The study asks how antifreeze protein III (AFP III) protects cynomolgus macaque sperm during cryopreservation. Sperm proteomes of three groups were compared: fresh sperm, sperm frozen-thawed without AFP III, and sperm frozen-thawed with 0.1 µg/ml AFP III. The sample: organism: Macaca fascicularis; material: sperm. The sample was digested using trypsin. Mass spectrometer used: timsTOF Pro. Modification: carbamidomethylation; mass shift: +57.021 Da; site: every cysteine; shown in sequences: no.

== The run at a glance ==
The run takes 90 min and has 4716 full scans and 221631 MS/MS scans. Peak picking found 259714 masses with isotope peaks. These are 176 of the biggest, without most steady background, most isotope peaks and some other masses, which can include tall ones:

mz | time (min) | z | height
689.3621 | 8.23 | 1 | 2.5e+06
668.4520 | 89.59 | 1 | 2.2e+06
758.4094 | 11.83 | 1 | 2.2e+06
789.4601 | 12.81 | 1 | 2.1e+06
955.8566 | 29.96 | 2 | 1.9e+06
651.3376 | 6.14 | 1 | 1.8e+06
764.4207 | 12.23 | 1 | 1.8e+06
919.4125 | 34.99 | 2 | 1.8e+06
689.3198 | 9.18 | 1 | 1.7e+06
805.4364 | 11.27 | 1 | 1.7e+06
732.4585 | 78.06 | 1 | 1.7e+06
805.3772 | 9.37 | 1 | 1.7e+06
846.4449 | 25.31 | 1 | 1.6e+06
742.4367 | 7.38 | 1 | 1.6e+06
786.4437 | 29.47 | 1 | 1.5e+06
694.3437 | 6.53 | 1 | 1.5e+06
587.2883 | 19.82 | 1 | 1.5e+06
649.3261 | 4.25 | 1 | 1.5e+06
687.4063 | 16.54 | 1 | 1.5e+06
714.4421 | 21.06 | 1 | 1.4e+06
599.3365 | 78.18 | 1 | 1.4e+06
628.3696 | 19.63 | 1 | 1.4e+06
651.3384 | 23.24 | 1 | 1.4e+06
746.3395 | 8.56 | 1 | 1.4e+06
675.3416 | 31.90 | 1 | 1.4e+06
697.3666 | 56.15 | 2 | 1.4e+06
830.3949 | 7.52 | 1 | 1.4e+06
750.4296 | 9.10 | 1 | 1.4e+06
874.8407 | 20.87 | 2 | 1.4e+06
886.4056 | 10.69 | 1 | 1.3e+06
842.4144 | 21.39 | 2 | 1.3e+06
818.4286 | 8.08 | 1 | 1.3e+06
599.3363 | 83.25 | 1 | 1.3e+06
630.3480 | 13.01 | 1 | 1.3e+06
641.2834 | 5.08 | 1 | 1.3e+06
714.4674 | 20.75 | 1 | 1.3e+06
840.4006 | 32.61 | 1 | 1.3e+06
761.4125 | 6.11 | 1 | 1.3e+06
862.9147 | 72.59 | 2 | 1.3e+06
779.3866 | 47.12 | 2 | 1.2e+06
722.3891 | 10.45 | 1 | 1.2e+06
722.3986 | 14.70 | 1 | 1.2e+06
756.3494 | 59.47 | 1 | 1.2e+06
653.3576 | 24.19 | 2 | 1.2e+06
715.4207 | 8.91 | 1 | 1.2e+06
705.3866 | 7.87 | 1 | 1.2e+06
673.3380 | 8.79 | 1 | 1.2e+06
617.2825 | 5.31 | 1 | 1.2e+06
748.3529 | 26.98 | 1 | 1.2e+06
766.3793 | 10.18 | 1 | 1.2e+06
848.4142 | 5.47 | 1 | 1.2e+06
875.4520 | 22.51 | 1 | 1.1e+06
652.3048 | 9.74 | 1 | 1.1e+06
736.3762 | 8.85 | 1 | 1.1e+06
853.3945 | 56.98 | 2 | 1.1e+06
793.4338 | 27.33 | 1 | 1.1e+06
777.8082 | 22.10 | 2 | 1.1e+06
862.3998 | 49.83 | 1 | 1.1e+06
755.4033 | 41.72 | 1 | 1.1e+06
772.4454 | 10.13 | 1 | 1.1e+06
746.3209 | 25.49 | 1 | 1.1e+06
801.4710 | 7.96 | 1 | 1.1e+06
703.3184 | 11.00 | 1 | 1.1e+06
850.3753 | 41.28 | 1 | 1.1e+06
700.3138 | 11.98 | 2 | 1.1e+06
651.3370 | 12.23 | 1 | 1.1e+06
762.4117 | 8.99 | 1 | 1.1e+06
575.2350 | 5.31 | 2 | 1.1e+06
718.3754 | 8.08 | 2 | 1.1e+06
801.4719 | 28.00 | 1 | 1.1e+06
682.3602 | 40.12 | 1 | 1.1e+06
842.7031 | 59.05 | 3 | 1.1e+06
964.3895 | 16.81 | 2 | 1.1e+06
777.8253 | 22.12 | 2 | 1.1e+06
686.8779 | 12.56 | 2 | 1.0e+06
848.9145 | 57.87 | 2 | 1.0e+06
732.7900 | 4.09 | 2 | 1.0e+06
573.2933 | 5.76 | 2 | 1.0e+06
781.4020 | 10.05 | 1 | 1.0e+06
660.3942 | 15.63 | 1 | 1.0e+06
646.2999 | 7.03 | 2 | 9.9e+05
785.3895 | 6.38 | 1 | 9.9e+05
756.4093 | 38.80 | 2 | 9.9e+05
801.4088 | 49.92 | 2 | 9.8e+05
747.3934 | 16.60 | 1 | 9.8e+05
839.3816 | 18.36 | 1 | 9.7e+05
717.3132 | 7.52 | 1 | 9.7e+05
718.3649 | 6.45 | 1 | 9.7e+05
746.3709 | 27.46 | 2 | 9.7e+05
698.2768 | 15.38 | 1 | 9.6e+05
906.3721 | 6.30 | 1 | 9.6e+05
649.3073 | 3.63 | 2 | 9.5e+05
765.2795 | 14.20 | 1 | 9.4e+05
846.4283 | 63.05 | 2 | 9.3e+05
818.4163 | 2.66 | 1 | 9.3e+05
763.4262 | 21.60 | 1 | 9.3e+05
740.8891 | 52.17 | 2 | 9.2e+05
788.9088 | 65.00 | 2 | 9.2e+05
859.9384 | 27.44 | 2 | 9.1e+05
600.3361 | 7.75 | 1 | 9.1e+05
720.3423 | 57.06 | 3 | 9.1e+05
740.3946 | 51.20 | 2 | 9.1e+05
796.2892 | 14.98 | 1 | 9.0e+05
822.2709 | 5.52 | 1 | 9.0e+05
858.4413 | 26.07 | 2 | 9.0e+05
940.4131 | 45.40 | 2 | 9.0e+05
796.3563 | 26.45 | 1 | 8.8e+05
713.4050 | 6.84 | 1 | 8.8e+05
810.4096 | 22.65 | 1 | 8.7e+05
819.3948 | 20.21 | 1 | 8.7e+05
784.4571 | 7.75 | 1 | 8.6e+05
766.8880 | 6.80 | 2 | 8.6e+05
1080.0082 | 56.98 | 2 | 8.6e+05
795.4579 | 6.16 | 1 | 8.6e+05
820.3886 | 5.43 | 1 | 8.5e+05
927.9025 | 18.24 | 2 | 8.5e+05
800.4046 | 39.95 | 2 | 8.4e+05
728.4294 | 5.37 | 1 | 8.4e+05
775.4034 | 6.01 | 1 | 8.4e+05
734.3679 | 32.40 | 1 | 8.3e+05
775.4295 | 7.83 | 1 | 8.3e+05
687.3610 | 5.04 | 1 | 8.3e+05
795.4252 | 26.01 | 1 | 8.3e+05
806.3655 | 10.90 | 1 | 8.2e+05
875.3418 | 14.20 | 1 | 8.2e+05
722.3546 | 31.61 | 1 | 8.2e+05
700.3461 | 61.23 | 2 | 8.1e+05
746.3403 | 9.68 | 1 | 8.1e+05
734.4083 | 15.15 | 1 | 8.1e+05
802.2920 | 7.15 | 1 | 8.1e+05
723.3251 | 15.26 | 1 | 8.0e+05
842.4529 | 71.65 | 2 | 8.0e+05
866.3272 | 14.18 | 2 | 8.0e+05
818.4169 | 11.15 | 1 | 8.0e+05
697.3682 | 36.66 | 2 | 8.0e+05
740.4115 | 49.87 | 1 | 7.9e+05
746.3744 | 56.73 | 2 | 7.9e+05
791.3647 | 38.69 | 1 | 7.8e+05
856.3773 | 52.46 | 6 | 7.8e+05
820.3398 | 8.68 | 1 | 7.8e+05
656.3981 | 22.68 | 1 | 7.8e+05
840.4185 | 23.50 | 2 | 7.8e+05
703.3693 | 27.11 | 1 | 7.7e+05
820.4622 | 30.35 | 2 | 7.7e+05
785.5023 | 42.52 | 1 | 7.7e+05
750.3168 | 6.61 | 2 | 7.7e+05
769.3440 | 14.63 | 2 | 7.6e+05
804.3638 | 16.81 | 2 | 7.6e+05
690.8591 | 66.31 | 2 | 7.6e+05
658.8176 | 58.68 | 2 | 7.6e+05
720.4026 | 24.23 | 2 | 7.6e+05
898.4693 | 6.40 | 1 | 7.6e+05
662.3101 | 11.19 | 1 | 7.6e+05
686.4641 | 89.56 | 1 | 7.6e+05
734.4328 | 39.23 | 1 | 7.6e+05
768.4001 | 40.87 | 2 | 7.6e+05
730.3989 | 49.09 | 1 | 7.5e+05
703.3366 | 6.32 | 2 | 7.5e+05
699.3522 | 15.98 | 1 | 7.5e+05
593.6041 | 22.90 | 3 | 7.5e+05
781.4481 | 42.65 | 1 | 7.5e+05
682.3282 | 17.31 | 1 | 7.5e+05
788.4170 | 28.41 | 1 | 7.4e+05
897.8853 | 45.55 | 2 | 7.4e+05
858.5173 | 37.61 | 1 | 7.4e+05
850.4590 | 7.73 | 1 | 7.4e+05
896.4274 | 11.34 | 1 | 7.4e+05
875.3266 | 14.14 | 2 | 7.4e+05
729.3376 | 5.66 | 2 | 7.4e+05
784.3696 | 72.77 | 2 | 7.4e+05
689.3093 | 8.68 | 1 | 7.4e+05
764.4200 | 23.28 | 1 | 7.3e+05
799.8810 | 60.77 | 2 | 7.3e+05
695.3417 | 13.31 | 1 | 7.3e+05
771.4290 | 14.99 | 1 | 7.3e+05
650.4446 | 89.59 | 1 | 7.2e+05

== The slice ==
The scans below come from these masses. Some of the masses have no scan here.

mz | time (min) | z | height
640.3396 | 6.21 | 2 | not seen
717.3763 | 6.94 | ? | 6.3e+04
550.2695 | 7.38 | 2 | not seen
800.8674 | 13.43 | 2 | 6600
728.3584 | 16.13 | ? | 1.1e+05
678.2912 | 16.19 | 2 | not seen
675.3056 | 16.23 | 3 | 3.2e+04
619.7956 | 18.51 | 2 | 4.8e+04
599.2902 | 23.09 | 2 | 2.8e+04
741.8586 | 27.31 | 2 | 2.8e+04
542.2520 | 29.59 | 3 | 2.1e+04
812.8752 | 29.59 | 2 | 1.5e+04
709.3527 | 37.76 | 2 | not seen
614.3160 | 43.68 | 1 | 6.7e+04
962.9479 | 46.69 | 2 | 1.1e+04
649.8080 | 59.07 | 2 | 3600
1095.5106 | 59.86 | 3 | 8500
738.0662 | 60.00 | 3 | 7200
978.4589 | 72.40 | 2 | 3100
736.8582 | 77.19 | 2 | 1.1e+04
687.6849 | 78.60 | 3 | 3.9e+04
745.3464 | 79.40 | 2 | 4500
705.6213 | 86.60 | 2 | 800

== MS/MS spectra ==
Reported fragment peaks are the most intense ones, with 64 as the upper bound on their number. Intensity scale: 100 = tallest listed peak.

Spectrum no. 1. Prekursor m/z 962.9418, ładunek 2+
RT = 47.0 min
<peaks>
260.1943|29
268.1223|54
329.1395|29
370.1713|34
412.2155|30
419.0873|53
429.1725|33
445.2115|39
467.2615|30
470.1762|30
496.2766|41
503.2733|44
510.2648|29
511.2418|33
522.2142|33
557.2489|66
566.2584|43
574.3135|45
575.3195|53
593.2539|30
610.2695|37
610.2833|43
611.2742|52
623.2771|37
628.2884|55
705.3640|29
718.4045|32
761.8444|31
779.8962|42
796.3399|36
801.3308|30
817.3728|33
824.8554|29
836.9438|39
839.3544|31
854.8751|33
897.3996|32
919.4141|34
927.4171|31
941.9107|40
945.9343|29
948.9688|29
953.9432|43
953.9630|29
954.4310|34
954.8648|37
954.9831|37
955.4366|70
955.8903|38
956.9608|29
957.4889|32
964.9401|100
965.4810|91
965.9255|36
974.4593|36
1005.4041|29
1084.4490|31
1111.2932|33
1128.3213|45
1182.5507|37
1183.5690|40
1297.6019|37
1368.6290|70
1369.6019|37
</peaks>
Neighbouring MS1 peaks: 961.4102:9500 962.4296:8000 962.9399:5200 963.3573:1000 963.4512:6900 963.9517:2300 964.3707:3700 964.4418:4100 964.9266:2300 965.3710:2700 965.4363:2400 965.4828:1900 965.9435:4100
Identified fragments: 260.1943 [y2 +LK]; 503.2733 [y4 +QD]; 574.3135 [y5 +A]; 705.3640 [y6 +M]; 1182.5507 [y10]; 1297.6019 [y11 +N[Deamidated]]; 1368.6290 [y12 +A]; 557.2489 [b6]; 628.2884 [b7 +A]; 610.2833 [b7-H2O]; 839.3544 [b9-H2O]; 953.9432 [precursor-H2O^2]; 954.4310 [precursor-NH3^2]
Best match: GPSDSIAN[Deamidated]NYSLMAQDLK
Posterior probability: 40%
Other possibilities: GPSDSIANN[Deamidated]YSLMAQDLK (prob. 40%)
The site of the modification is ambiguous.

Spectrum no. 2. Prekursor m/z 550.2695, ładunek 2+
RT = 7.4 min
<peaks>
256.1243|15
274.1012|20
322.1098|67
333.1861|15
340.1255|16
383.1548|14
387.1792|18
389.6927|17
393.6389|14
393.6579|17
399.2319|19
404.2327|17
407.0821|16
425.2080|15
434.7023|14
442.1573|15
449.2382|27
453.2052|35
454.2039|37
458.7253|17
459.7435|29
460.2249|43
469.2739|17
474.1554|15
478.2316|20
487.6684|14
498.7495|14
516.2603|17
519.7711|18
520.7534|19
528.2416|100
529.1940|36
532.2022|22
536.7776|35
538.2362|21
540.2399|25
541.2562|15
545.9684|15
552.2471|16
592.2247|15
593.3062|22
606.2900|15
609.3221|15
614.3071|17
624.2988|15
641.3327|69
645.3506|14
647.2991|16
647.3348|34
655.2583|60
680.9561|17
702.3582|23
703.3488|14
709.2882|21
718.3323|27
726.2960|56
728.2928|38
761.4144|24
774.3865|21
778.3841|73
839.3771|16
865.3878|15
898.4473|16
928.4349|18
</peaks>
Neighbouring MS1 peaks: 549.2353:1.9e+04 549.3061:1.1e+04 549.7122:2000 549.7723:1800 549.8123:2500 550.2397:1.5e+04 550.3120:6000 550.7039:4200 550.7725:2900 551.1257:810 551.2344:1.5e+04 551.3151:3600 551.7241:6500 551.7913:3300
Identified fragments: 647.3348 [y6]; 449.2382 [y8^2 +HL]; 340.1255 [b3 +DSH]; 453.2052 [b4 +L]; 540.2399 [b5 +S]; 655.2583 [b6 +D]; 726.2960 [b7 +A]; 839.3771 [b8 +L]; 322.1098 [b3-H2O]; 425.2080 [a4]; 541.2562 [precursor-H2O^2]; 274.1012 [internal-SDA]
Best match: DSHLSDALNK
Posterior probability: 99%

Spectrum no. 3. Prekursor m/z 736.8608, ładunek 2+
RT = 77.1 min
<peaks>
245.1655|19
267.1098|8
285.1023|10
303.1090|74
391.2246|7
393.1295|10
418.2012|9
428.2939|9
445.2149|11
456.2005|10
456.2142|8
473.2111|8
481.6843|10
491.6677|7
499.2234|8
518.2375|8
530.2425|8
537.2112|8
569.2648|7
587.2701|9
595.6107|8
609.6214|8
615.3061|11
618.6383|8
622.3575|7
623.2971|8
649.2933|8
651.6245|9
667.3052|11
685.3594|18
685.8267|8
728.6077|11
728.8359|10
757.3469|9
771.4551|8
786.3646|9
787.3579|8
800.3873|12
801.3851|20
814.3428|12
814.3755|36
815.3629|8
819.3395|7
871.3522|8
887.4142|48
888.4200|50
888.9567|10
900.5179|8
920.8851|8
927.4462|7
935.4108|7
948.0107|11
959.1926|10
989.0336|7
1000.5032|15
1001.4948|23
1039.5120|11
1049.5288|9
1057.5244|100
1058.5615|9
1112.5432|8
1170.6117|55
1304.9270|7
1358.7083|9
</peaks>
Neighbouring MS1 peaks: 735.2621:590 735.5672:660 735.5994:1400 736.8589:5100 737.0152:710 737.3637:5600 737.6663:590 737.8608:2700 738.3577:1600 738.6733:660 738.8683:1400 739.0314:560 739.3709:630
Identified fragments: 391.2246 [y3 +FPK]; 685.3594 [y5 +FF]; 800.3873 [y6 +D]; 887.4142 [y7 +S]; 1000.5032 [y8 +L]; 1057.5244 [y9 +G]; 1170.6117 [y10 +I]; 303.1090 [b3 +NGM]; 473.2111 [b5 +IG]; 935.4108 [b9]; 1039.5120 [y9-H2O]; 285.1023 [b3-H2O]; 569.2648 [b6-NH3]; 445.2149 [a5]; 888.4200 [y7+i]
Best match: NGMIGLSDFFFPK
Posterior probability: 99%

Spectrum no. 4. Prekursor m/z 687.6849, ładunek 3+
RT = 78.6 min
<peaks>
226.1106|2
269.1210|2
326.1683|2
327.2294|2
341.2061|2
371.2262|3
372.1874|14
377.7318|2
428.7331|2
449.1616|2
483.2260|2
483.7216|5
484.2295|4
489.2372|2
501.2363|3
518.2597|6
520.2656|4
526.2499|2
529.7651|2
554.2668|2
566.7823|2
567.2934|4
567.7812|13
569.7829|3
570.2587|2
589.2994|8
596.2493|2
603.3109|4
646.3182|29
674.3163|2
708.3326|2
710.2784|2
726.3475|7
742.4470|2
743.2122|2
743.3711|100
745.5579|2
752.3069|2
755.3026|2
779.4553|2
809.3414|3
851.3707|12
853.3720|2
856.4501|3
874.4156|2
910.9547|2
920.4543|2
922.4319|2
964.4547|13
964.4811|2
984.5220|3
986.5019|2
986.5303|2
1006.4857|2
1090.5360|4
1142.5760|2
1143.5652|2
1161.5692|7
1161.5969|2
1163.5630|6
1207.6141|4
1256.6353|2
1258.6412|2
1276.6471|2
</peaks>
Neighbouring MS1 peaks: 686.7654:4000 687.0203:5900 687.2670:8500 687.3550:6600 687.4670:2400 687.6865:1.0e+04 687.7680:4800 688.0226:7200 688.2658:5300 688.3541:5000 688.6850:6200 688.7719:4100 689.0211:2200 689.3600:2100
Identified fragments: no ion series assigned
Best match: not identified

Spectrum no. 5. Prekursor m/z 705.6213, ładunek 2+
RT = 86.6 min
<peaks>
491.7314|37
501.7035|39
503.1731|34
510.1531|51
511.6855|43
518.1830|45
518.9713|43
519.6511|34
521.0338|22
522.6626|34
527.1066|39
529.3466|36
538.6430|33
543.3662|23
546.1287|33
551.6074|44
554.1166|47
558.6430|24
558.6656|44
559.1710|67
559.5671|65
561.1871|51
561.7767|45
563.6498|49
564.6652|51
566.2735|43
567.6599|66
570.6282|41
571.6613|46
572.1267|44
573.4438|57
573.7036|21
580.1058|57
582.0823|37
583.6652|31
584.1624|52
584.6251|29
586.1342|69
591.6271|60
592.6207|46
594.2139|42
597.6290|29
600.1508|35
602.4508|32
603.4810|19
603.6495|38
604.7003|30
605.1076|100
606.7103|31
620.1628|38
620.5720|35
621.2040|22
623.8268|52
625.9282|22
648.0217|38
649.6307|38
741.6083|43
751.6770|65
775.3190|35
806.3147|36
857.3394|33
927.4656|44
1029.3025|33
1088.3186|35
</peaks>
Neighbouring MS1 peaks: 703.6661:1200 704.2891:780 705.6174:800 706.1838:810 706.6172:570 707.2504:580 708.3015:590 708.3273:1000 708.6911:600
Identified fragments: no ion series assigned
Best match: unassigned

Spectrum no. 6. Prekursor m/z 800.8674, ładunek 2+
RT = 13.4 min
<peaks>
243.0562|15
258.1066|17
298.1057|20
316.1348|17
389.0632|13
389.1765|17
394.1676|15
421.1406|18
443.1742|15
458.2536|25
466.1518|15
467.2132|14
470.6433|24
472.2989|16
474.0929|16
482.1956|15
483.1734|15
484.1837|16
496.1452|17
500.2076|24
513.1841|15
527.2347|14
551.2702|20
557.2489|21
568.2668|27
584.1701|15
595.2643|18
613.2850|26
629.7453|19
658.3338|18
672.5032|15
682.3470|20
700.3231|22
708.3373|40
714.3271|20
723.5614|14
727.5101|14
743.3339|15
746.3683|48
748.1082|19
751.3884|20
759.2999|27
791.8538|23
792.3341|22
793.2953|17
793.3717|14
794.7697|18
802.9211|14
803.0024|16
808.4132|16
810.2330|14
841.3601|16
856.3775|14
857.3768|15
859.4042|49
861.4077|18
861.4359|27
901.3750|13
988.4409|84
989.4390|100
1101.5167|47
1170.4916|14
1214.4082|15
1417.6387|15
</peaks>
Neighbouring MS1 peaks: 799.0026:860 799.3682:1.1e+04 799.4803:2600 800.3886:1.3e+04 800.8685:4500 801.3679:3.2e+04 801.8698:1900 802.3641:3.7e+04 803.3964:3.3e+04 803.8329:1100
Identified fragments: 458.2536 [y4]; 658.3338 [y6 +EA]; 859.4042 [y8 +NS]; 988.4409 [y9 +E]; 1101.5167 [y10 +I]; 551.2702 [y10^2]; 708.3373 [y13^2 +EGQ]; 500.2076 [b5]; 613.2850 [b6 +I]; 856.3775 [b8 +EN]; 298.1057 [b3-NH3]; 482.1956 [b5-H2O]; 483.1734 [b5-NH3]; 791.8538 [precursor-H2O^2]; 857.3768 [b8+i]; 989.4390 [y9+i]
Best match: GQEGQIENSEADVPK
Posterior probability: 99%

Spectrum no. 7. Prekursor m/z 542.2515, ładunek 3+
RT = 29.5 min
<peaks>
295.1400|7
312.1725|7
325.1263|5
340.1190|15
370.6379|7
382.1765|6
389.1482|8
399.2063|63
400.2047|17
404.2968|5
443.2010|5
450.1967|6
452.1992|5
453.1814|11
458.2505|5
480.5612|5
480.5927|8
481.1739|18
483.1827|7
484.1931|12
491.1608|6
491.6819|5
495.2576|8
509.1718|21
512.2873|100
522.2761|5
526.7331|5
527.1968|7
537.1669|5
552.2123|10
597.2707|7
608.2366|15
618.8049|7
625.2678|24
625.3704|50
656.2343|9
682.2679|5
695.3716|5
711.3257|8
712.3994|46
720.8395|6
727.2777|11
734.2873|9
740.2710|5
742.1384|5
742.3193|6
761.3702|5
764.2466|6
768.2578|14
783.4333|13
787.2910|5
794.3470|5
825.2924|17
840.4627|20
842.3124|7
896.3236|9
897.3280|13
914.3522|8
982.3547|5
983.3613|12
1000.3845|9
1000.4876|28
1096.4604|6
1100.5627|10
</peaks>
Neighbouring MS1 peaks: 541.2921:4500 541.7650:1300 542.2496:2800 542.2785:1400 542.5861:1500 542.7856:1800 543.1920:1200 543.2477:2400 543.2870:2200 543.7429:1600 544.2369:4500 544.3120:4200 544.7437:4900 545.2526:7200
Identified fragments: 312.1725 [y2 +HR]; 399.2063 [y3 +S]; 512.2873 [y4 +L]; 625.3704 [y5 +L]; 712.3994 [y6 +S]; 783.4333 [y7 +A]; 840.4627 [y8 +G]; 1000.4876 [y9 +C]; 618.8049 [y11^2 +HV]; 389.1482 [b3 +WDS]; 625.2678 [b5 +HV]; 842.3124 [b7 +CG]; 1000.3845 [b9 +AS]; 382.1765 [y3-NH3]; 495.2576 [y4-NH3]; 695.3716 [y6-NH3]; 711.3257 [y13-NH3^2]; 982.3547 [b9-H2O]; 491.6819 [b9-H2O^2]; 597.2707 [a5]; 340.1190 [internal-DSH]; 484.1931 [internal-SHVC]
Best match: WDSHVCGASLLSHR
Posterior probability: 99%

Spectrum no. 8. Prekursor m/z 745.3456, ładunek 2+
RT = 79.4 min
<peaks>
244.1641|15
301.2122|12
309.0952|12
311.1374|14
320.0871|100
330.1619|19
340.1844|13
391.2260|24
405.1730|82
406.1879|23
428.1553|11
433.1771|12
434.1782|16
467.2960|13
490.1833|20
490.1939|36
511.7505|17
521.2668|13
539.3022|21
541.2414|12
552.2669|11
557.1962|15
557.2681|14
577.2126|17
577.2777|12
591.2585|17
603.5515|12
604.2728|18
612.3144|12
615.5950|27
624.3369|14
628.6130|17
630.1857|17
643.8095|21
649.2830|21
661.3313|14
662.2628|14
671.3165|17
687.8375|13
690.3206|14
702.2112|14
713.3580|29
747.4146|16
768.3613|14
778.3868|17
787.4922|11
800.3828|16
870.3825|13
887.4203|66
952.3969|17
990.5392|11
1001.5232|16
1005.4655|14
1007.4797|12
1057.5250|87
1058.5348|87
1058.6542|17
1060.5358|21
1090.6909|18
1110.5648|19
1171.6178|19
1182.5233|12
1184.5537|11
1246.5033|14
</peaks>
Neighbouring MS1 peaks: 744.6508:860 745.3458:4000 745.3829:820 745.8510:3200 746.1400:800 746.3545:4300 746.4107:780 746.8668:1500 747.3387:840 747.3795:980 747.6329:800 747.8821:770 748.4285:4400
Relative to scan 3, the neutral mass is about 16.97 Da heavier. The peaks in common include that scan's y3, y6, y7 and y9. Moved by the same mass: that scan's b3 to 320.0871, b9 to 952.3969.
Identified fragments: 244.1641 [y2 +PK]; 391.2260 [y3 +F]; 800.3828 [y6 +DFF]; 887.4203 [y7 +S]; 1057.5250 [y9 +GL]; 687.8375 [y12^2 +GM[Oxidation]I]; 320.0871 [b3 +N[Deamidated]GM[Oxidation]]; 433.1771 [b4 +I]; 490.1939 [b5 +G]; 690.3206 [b7 +LS]; 952.3969 [b9 +DF]; 521.2668 [y4-NH3]; 870.3825 [y7-NH3]; 1058.5348 [y9+i]
Best match: N[Deamidated]GM[Oxidation]IGLSDFFFPK
Posterior probability: 99%

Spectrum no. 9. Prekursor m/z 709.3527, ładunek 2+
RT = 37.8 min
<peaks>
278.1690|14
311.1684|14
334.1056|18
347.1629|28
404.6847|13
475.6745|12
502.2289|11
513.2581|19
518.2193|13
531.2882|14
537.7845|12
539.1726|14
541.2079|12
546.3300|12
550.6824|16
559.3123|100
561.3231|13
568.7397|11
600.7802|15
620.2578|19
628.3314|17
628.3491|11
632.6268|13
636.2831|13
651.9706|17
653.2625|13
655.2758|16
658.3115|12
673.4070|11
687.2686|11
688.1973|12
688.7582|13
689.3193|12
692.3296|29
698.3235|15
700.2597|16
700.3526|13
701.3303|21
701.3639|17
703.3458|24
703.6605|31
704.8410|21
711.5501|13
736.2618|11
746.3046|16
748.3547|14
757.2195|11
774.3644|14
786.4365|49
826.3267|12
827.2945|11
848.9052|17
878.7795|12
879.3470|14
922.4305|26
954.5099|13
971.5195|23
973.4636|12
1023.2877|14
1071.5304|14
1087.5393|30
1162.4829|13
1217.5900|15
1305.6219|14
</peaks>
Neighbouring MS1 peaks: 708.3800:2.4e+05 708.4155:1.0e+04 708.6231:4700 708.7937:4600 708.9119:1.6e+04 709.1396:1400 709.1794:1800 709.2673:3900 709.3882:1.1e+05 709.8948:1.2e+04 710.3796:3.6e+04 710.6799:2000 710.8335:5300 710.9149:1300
Identified fragments: 347.1629 [y3 +N[Deamidated]GR]; 559.3123 [y5 +LV]; 786.4365 [y7 +NI]; 971.5195 [y9 +GQ]; 746.3046 [b7]; 1071.5304 [b10 +ILV]; 600.7802 [y11-NH3^2]
Best match: ISMDGQNILVN[Deamidated]GR
Posterior probability: 90%

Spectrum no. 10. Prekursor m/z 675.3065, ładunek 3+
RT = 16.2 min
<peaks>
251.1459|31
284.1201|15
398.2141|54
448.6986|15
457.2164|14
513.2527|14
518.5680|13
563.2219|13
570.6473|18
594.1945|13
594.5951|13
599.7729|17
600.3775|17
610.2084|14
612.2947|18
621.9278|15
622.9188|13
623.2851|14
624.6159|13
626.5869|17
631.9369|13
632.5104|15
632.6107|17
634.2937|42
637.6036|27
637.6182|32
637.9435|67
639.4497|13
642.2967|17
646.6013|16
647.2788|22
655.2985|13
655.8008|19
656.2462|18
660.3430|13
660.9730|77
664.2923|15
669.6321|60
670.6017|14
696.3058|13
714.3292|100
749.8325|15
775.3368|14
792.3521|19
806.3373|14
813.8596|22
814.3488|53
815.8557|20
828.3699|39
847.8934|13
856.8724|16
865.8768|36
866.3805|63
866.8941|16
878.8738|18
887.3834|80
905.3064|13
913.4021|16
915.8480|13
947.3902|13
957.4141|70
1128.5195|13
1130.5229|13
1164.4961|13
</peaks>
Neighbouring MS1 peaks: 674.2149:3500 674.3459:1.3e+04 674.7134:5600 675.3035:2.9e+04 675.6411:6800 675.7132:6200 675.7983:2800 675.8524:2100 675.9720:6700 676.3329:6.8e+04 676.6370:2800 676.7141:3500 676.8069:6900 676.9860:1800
Identified fragments: 714.3292 [y6]; 828.3699 [y7 +N]; 957.4141 [y8 +E]; 1128.5195 [y9 +K[Carbamyl]]; 813.8596 [y13^2]; 887.3834 [y14^2 +F]; 251.1459 [b2 +LH]; 398.2141 [b3 +F]; 448.6986 [b7^2]; 655.8008 [b10^2 +K[Carbamyl]EN]; 878.8738 [y14-NH3^2]; 947.3902 [y15-NH3^2]; 647.2788 [b10-NH3^2]; 775.3368 [b12-H2O^2]; 669.6321 [precursor-NH3^3]
Best match: LHFEMTHK[Carbamyl]ENPCQGPR
Posterior probability: 40%

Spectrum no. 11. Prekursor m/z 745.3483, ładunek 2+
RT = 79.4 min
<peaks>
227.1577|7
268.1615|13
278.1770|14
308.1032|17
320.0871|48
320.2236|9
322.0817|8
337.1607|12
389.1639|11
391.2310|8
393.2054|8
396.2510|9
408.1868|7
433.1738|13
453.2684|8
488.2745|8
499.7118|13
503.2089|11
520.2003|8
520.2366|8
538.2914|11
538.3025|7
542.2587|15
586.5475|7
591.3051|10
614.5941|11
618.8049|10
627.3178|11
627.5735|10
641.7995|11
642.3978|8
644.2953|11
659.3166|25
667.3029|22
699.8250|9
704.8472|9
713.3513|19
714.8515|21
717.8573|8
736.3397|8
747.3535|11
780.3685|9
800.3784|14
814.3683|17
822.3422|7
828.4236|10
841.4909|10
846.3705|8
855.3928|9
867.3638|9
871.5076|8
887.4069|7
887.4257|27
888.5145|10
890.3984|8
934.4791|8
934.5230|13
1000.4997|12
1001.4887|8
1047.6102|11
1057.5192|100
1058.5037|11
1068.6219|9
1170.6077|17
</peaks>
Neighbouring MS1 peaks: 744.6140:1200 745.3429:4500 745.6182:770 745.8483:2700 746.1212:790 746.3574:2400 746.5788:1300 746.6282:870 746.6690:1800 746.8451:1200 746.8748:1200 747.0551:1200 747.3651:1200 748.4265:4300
Same precursor as scan 8 and at about the same time. Recurring here: that scan's b3, b4, y3, y6, y7 and y9.
Identified fragments: 391.2310 [y3 +FPK]; 538.3025 [y4 +F]; 800.3784 [y6 +DF]; 887.4257 [y7 +S]; 1000.4997 [y8 +L]; 1057.5192 [y9 +G]; 1170.6077 [y10 +I]; 659.3166 [y11^2 +M[Oxidation]]; 320.0871 [b3 +N[Deamidated]GM[Oxidation]]; 433.1738 [b4 +I]; 713.3513 [precursor-CH4SO^2]; 736.3397 [precursor-H2O^2]
Best match: N[Deamidated]GM[Oxidation]IGLSDFFFPK
Posterior probability: 98%

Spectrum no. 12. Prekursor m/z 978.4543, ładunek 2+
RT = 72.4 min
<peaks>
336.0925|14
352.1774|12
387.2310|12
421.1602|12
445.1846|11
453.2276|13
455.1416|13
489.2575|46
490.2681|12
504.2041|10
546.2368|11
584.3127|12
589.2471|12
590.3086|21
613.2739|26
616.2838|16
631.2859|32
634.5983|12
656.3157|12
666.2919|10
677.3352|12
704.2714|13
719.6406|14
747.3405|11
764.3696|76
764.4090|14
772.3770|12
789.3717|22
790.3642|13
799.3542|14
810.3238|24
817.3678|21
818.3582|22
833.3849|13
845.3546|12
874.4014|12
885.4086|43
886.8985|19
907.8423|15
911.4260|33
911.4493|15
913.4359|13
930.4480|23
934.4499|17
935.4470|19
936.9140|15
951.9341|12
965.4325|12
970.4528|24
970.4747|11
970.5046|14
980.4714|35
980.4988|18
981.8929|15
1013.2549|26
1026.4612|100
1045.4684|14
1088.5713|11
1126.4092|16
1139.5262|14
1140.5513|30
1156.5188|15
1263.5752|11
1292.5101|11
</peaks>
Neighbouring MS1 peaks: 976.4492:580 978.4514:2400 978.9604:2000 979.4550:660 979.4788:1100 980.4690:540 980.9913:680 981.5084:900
Identified fragments: 489.2575 [y4]; 590.3086 [y5 +T]; 677.3352 [y6 +S]; 764.3696 [y7 +S]; 911.4493 [y8 +F]; 1026.4612 [y9 +D]; 1139.5262 [y10 +L]; 885.4086 [y15^2]; 631.2859 [b6]; 817.3678 [b7 +W]; 930.4480 [b8 +L]; 1045.4684 [b9 +D]; 747.3405 [y7-NH3]; 833.3849 [y14-NH3^2]; 613.2739 [b6-H2O]; 799.3542 [b7-H2O]; 789.3717 [a7]; 445.1846 [internal-SLED]
Best match: SVSLEDWLDFSSTNVEK
Posterior probability: 99%

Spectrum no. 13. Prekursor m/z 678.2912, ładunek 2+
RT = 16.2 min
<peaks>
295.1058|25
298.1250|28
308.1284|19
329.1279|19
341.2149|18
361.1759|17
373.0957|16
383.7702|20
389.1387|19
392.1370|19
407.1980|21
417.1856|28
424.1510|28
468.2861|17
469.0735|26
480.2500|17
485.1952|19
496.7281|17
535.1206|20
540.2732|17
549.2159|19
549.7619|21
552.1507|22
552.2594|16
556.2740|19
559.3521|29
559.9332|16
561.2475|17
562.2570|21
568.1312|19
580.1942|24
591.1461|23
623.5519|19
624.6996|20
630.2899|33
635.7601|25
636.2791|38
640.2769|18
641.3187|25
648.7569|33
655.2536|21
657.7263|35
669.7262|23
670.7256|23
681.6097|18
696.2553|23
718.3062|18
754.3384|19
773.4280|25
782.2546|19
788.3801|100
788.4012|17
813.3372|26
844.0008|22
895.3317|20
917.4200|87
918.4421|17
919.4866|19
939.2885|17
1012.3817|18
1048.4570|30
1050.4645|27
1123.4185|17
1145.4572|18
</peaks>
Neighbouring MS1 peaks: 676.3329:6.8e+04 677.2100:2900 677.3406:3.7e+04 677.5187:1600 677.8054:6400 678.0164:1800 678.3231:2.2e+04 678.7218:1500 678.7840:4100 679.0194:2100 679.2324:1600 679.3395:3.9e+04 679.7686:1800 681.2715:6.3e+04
Identified fragments: 361.1759 [y3 +GER]; 788.3801 [y8]; 917.4200 [y9 +E]; 1048.4570 [y10 +M]; 696.2553 [b7]
Best match: SGYMEGAVEAGER
Posterior probability: 90%

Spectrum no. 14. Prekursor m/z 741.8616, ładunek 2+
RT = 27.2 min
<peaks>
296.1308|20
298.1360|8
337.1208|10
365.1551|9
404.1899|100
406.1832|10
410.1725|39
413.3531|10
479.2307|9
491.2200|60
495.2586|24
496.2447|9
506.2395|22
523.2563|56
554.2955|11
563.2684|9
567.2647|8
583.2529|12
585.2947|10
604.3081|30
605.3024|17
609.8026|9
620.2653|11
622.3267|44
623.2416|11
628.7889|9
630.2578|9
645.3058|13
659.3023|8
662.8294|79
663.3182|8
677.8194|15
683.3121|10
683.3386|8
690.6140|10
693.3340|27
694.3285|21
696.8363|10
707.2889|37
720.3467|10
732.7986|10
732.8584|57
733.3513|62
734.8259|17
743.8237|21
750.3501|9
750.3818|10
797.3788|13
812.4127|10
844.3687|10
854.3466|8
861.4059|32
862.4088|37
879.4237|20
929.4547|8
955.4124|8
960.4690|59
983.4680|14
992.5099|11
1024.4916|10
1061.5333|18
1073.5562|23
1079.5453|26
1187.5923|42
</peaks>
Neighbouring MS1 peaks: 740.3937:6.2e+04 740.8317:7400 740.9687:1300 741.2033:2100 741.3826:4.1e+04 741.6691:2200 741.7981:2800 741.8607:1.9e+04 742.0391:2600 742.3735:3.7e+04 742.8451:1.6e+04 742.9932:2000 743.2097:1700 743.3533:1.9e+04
Identified fragments: 404.1899 [y3 +PCK]; 491.2200 [y4 +S]; 604.3081 [y5 +L]; 733.3513 [y6 +E]; 861.4059 [y7 +Q]; 960.4690 [y8 +V]; 1073.5562 [y9 +I]; 1187.5923 [y10 +N]; 662.8294 [y11^2 +H]; 296.1308 [b3 +TGH]; 410.1725 [b4 +N]; 523.2563 [b5 +I]; 622.3267 [b6 +V]; 750.3818 [b7 +Q]; 879.4237 [b8 +E]; 992.5099 [b9 +L]; 1079.5453 [b10 +S]; 844.3687 [y7-NH3]; 585.2947 [y10-H2O^2]; 506.2395 [b5-NH3]; 605.3024 [b6-NH3]; 862.4088 [b8-NH3]; 1061.5333 [b10-H2O]; 495.2586 [a5]; 732.8584 [precursor-H2O^2]
Best match: TGHNIVQELSPCK
Posterior probability: 99%

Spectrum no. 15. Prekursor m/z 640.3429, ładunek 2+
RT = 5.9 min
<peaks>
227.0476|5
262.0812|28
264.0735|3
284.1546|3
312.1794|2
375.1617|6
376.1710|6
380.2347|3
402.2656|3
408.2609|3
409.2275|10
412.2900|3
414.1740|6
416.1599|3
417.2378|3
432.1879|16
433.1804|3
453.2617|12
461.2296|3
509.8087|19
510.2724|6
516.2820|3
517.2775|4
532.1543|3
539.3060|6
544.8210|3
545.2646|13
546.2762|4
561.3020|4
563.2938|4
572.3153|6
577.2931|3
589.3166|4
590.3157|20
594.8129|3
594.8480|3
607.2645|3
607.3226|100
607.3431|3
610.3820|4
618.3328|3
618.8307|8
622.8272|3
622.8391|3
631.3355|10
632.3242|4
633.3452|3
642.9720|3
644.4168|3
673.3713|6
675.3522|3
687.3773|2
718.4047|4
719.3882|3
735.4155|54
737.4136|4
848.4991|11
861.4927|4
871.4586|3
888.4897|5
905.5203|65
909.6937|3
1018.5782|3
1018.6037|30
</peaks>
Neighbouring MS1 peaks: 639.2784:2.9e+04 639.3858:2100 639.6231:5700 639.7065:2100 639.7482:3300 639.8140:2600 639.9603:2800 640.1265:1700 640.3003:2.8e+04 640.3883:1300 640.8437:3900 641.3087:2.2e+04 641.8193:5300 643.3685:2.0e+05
Identified fragments: 312.1794 [y2 +HR]; 409.2275 [y3 +P]; 510.2724 [y4 +T]; 607.3226 [y5 +P]; 735.4155 [y6 +K]; 848.4991 [y7 +L]; 905.5203 [y8 +G]; 453.2617 [y8^2]; 1018.6037 [y9 +I]; 509.8087 [y9^2]; 262.0812 [b2 +TC]; 375.1617 [b3 +I]; 432.1879 [b4 +G]; 545.2646 [b5 +L]; 673.3713 [b6 +K]; 871.4586 [b8 +PT]; 589.3166 [y5-H2O]; 718.4047 [y6-NH3]; 888.4897 [y8-NH3]; 414.1740 [b4-H2O]; 517.2775 [a5]; 631.3355 [precursor-H2O^2]; 412.2900 [internal-IGLK]
Best match: TCIGLKPTPHR
Posterior probability: 99%

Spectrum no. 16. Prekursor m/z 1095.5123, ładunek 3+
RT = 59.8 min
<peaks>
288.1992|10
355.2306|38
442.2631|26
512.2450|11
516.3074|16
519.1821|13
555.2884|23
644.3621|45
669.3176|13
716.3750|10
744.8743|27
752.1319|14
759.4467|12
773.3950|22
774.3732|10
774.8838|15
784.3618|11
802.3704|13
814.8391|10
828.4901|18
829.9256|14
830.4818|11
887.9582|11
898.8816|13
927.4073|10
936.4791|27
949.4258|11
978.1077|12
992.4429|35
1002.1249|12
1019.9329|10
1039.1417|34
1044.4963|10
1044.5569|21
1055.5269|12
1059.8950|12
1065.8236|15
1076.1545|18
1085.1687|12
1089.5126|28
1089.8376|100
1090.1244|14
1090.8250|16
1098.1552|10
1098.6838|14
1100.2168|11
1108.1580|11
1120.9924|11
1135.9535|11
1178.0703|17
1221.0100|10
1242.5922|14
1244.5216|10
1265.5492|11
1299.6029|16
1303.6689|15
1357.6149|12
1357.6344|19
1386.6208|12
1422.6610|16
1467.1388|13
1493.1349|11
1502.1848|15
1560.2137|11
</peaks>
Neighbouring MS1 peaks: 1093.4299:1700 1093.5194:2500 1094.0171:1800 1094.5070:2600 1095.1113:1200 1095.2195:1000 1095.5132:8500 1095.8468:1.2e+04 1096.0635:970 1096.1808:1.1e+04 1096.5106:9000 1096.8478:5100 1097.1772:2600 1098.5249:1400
Identified fragments: 288.1992 [y2 +IR]; 516.3074 [y4 +DI]; 644.3621 [y5 +Q]; 828.4901 [y7 +AI]; 1044.5569 [y9 +SE]; 1303.6689 [y12 +GTT]; 716.3750 [y13^2 +Q]; 744.8743 [y14^2 +G]; 773.3950 [y15^2 +G]; 829.9256 [y16^2 +I]; 355.2306 [b4]; 442.2631 [b5 +S]; 802.3704 [b8 +MDN]; 898.8816 [b17^2]; 927.4073 [b18^2 +G]; 1019.9329 [b20^2 +QG]; 1120.9924 [b22^2 +TT]; 555.2884 [b6-H2O]; 784.3618 [b8-H2O]; 774.3732 [a8]; 1089.5126 [precursor-H2O^3]; 1089.8376 [precursor-NH3^3]
Best match: AVLASMDNENMHTPDIGGQGTTSEAIQDIIR
Posterior probability: 90%

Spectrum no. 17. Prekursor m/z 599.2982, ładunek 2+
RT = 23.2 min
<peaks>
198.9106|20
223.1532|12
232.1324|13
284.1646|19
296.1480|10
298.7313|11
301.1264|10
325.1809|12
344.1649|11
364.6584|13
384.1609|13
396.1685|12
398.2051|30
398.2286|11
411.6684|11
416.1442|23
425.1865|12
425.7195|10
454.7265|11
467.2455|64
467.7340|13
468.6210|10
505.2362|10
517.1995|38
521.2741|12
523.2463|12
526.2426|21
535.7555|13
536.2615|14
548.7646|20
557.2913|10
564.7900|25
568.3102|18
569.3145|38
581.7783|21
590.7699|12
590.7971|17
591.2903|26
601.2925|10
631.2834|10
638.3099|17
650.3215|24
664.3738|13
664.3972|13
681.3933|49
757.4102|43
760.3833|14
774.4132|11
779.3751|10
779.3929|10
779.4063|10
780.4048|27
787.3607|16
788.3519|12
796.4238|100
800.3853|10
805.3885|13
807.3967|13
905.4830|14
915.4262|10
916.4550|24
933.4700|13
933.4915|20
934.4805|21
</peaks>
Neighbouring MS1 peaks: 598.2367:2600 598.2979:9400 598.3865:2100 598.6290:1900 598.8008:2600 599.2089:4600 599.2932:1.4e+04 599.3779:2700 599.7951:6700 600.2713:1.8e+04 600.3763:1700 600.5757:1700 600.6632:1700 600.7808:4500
Identified fragments: 284.1646 [y2 +HK]; 398.2051 [y3 +N]; 568.3102 [y5 +GL]; 681.3933 [y6 +I]; 796.4238 [y7 +D]; 933.4915 [y8 +H]; 467.2455 [y8^2]; 548.7646 [y9^2 +Y]; 517.1995 [b4]; 344.1649 [b6^2 +IG]; 800.3853 [b7 +L]; 526.2426 [b9^2 +NH]; 664.3738 [y6-NH3]; 779.4063 [y7-NH3]; 916.4550 [y8-NH3]; 384.1609 [b3-H2O]; 590.7971 [precursor-NH3^2]
Best match: TYHDIGLNHK
Posterior probability: 99%

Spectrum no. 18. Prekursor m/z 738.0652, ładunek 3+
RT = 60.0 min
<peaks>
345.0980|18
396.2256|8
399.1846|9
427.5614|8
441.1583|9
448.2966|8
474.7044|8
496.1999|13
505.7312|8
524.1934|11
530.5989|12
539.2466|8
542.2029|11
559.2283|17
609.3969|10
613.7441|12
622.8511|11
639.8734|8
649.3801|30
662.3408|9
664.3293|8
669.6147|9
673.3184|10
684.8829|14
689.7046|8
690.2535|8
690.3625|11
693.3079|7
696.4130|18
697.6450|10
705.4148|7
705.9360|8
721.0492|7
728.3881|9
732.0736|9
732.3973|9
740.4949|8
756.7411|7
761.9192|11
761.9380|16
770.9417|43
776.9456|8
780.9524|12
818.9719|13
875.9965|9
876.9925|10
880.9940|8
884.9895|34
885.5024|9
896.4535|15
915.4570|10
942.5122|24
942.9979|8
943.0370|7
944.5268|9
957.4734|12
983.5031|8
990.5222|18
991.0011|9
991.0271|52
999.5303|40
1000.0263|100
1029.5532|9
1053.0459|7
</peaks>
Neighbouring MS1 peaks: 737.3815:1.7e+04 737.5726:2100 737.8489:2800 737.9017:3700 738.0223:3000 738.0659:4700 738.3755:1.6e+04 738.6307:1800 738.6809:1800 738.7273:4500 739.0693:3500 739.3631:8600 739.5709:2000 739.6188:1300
Identified fragments: no ion series assigned
Best match: not identified

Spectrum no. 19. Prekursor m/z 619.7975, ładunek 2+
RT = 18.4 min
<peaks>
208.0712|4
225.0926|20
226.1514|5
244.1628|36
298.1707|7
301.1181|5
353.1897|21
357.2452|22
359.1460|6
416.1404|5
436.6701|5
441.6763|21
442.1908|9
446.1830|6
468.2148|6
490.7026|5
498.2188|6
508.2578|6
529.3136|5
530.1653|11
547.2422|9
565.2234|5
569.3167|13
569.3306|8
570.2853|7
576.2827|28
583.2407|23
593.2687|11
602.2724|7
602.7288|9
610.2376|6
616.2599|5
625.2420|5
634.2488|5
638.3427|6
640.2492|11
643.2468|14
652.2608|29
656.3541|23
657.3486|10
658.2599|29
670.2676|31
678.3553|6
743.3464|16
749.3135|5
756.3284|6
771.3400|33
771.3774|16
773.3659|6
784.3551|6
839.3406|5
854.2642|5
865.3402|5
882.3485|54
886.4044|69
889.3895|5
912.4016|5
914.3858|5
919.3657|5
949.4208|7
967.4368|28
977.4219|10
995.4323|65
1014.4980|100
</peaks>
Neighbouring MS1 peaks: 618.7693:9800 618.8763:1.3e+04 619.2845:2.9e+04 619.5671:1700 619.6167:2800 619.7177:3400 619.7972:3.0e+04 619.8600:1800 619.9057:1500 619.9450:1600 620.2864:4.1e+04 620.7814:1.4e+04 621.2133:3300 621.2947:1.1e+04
Identified fragments: 244.1628 [y2 +PK]; 357.2452 [y3 +L]; 656.3541 [y6 +SPD]; 771.3774 [y7 +D]; 886.4044 [y8 +D]; 1014.4980 [y9 +K]; 576.2827 [y10^2 +H]; 225.0926 [b2 +SH]; 353.1897 [b3 +K]; 468.2148 [b4 +D]; 583.2407 [b5 +D]; 670.2676 [b6 +S]; 882.3485 [b8 +PD]; 441.6763 [b8^2]; 995.4323 [b9 +L]; 498.2188 [b9^2]; 226.1514 [y2-H2O]; 638.3427 [y6-H2O]; 652.2608 [b6-H2O]; 749.3135 [b7-H2O]; 977.4219 [b9-H2O]; 967.4368 [a9]; 446.1830 [internal-KDDS]
Best match: SHKDDSPDLPK
Posterior probability: 99%

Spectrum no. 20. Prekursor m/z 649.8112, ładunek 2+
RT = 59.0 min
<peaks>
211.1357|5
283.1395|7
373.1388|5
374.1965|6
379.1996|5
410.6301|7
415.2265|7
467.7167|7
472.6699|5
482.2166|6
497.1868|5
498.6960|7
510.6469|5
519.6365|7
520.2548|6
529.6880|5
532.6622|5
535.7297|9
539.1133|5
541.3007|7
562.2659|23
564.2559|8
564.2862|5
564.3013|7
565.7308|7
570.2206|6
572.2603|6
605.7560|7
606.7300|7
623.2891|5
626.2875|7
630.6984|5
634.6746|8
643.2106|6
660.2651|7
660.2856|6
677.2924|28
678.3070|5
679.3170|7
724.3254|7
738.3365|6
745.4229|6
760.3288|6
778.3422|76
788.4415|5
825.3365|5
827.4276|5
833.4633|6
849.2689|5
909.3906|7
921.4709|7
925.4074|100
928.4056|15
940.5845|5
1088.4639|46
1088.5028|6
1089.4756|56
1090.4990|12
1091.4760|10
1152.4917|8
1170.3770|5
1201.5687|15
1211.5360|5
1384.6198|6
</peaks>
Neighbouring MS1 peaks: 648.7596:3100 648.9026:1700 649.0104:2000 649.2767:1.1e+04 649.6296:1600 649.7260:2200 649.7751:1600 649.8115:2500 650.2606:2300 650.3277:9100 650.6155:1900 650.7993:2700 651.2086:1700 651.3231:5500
Identified fragments: 562.2659 [y4]; 677.2924 [y5 +D]; 778.3422 [y6 +T]; 925.4074 [y7 +F]; 1088.4639 [y8 +Y]; 1201.5687 [y9 +L]; 374.1965 [b3 +PLY]; 660.2651 [y5-NH3]; 760.3288 [y6-H2O]; 535.7297 [y8-H2O^2]; 1089.4756 [y8+i]
Best match: PLYFTDCNLR
Posterior probability: 50%
Other possibilities: PIYFTDCNLR (prob. 50%)
These differ only by I and L, which have the same mass.

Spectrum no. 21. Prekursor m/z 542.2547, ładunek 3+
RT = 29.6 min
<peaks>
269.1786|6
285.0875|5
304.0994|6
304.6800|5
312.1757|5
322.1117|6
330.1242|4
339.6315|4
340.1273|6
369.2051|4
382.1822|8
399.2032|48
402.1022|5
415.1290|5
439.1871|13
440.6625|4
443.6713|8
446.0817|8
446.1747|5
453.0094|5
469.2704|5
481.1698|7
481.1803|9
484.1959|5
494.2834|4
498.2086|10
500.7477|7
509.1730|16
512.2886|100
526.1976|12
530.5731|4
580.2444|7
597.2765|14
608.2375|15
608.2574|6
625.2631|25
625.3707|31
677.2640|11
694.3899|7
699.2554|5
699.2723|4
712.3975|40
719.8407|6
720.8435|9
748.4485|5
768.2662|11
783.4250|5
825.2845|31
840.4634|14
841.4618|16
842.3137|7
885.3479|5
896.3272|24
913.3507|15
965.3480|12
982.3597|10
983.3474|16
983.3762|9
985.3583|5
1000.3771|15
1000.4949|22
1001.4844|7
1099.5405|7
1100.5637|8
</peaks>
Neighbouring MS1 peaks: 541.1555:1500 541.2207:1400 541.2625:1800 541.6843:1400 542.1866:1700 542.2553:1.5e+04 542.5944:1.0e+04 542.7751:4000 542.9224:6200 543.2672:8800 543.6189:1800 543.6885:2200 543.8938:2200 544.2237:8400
The same precursor as scan 7 and at about the same time. The peaks in common include that scan's y2, y3, y4, y5, y6, y7, y8 and y9.
Identified fragments: 312.1757 [y2 +HR]; 399.2032 [y3 +S]; 512.2886 [y4 +L]; 625.3707 [y5 +L]; 712.3975 [y6 +S]; 783.4250 [y7 +A]; 840.4634 [y8 +G]; 1000.4949 [y9 +C]; 500.7477 [y9^2]; 1099.5405 [y10 +V]; 719.8407 [y13^2 +DSH]; 526.1976 [b4]; 625.2631 [b5 +V]; 842.3137 [b7 +CG]; 913.3507 [b8 +A]; 1000.3771 [b9 +S]; 382.1822 [y3-NH3]; 494.2834 [y4-H2O]; 304.6800 [y5-NH3^2]; 694.3899 [y6-H2O]; 982.3597 [b9-H2O]; 439.1871 [internal-DSHV]
Best match: WDSHVCGASLLSHR
Posterior probability: 99%

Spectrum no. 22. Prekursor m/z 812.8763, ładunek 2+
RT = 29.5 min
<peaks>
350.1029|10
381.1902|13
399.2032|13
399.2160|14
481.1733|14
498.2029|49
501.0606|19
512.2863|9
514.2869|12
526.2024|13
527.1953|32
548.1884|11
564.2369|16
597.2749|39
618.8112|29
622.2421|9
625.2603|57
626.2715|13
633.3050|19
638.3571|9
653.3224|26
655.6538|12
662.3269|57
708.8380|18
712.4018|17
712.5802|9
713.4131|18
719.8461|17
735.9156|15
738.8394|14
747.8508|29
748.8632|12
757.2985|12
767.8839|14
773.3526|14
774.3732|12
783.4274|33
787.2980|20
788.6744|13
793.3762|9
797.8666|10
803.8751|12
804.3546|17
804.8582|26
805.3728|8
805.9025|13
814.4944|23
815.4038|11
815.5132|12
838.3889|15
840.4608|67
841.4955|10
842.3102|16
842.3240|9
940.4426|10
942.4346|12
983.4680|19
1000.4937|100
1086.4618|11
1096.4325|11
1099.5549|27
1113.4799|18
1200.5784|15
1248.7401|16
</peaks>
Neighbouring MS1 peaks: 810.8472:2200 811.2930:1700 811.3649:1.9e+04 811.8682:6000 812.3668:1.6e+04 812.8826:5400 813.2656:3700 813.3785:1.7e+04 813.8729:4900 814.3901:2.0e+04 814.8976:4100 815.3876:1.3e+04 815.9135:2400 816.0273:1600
Same neutral mass as scan 21, at another charge and at about the same time. Shared peaks include scan 21's b7, y4, y6, y7, y8, y9, y10 and y13^2.
Identified fragments: 399.2160 [y3 +SHR]; 512.2863 [y4 +L]; 712.4018 [y6 +SL]; 783.4274 [y7 +A]; 840.4608 [y8 +G]; 1000.4937 [y9 +C]; 1099.5549 [y10 +V]; 618.8112 [y11^2 +H]; 662.3269 [y12^2 +S]; 719.8461 [y13^2 +D]; 526.2024 [b4]; 625.2603 [b5 +V]; 842.3240 [b7 +CG]; 1113.4799 [b10 +ASL]; 381.1902 [y3-H2O]; 983.4680 [y9-NH3]; 653.3224 [y12-H2O^2]; 498.2029 [a4]; 597.2749 [a5]; 803.8751 [precursor-H2O^2]; 804.3546 [precursor-NH3^2]; 804.8582 [precursor-NH3^2+i]
Best match: WDSHVCGASLLSHR
Posterior probability: 99%

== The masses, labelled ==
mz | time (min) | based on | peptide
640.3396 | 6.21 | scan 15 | TCIGLKPTPHR
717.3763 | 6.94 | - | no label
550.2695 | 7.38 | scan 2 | DSHLSDALNK
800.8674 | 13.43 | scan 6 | GQEGQIENSEADVPK
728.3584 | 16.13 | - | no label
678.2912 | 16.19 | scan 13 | SGYMEGAVEAGER
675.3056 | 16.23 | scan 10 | LHFEMTHK[Carbamyl]ENPCQGPR (only a guess)
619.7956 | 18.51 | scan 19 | SHKDDSPDLPK
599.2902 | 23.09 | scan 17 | TYHDIGLNHK
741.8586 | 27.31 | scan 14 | TGHNIVQELSPCK
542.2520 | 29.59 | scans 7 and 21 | WDSHVCGASLLSHR
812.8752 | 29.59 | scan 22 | WDSHVCGASLLSHR
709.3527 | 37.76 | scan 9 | ISMDGQNILVN[Deamidated]GR
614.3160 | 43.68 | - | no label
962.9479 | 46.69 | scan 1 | GPSDSIAN[Deamidated]NYSLMAQDLK (site uncertain)
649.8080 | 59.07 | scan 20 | PLYFTDCNLR (I or L uncertain)
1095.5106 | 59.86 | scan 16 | AVLASMDNENMHTPDIGGQGTTSEAIQDIIR
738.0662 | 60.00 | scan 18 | no label
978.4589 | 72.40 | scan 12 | SVSLEDWLDFSSTNVEK
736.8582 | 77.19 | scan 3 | NGMIGLSDFFFPK
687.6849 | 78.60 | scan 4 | no label
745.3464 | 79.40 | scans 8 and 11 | N[Deamidated]GM[Oxidation]IGLSDFFFPK
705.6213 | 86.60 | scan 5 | no label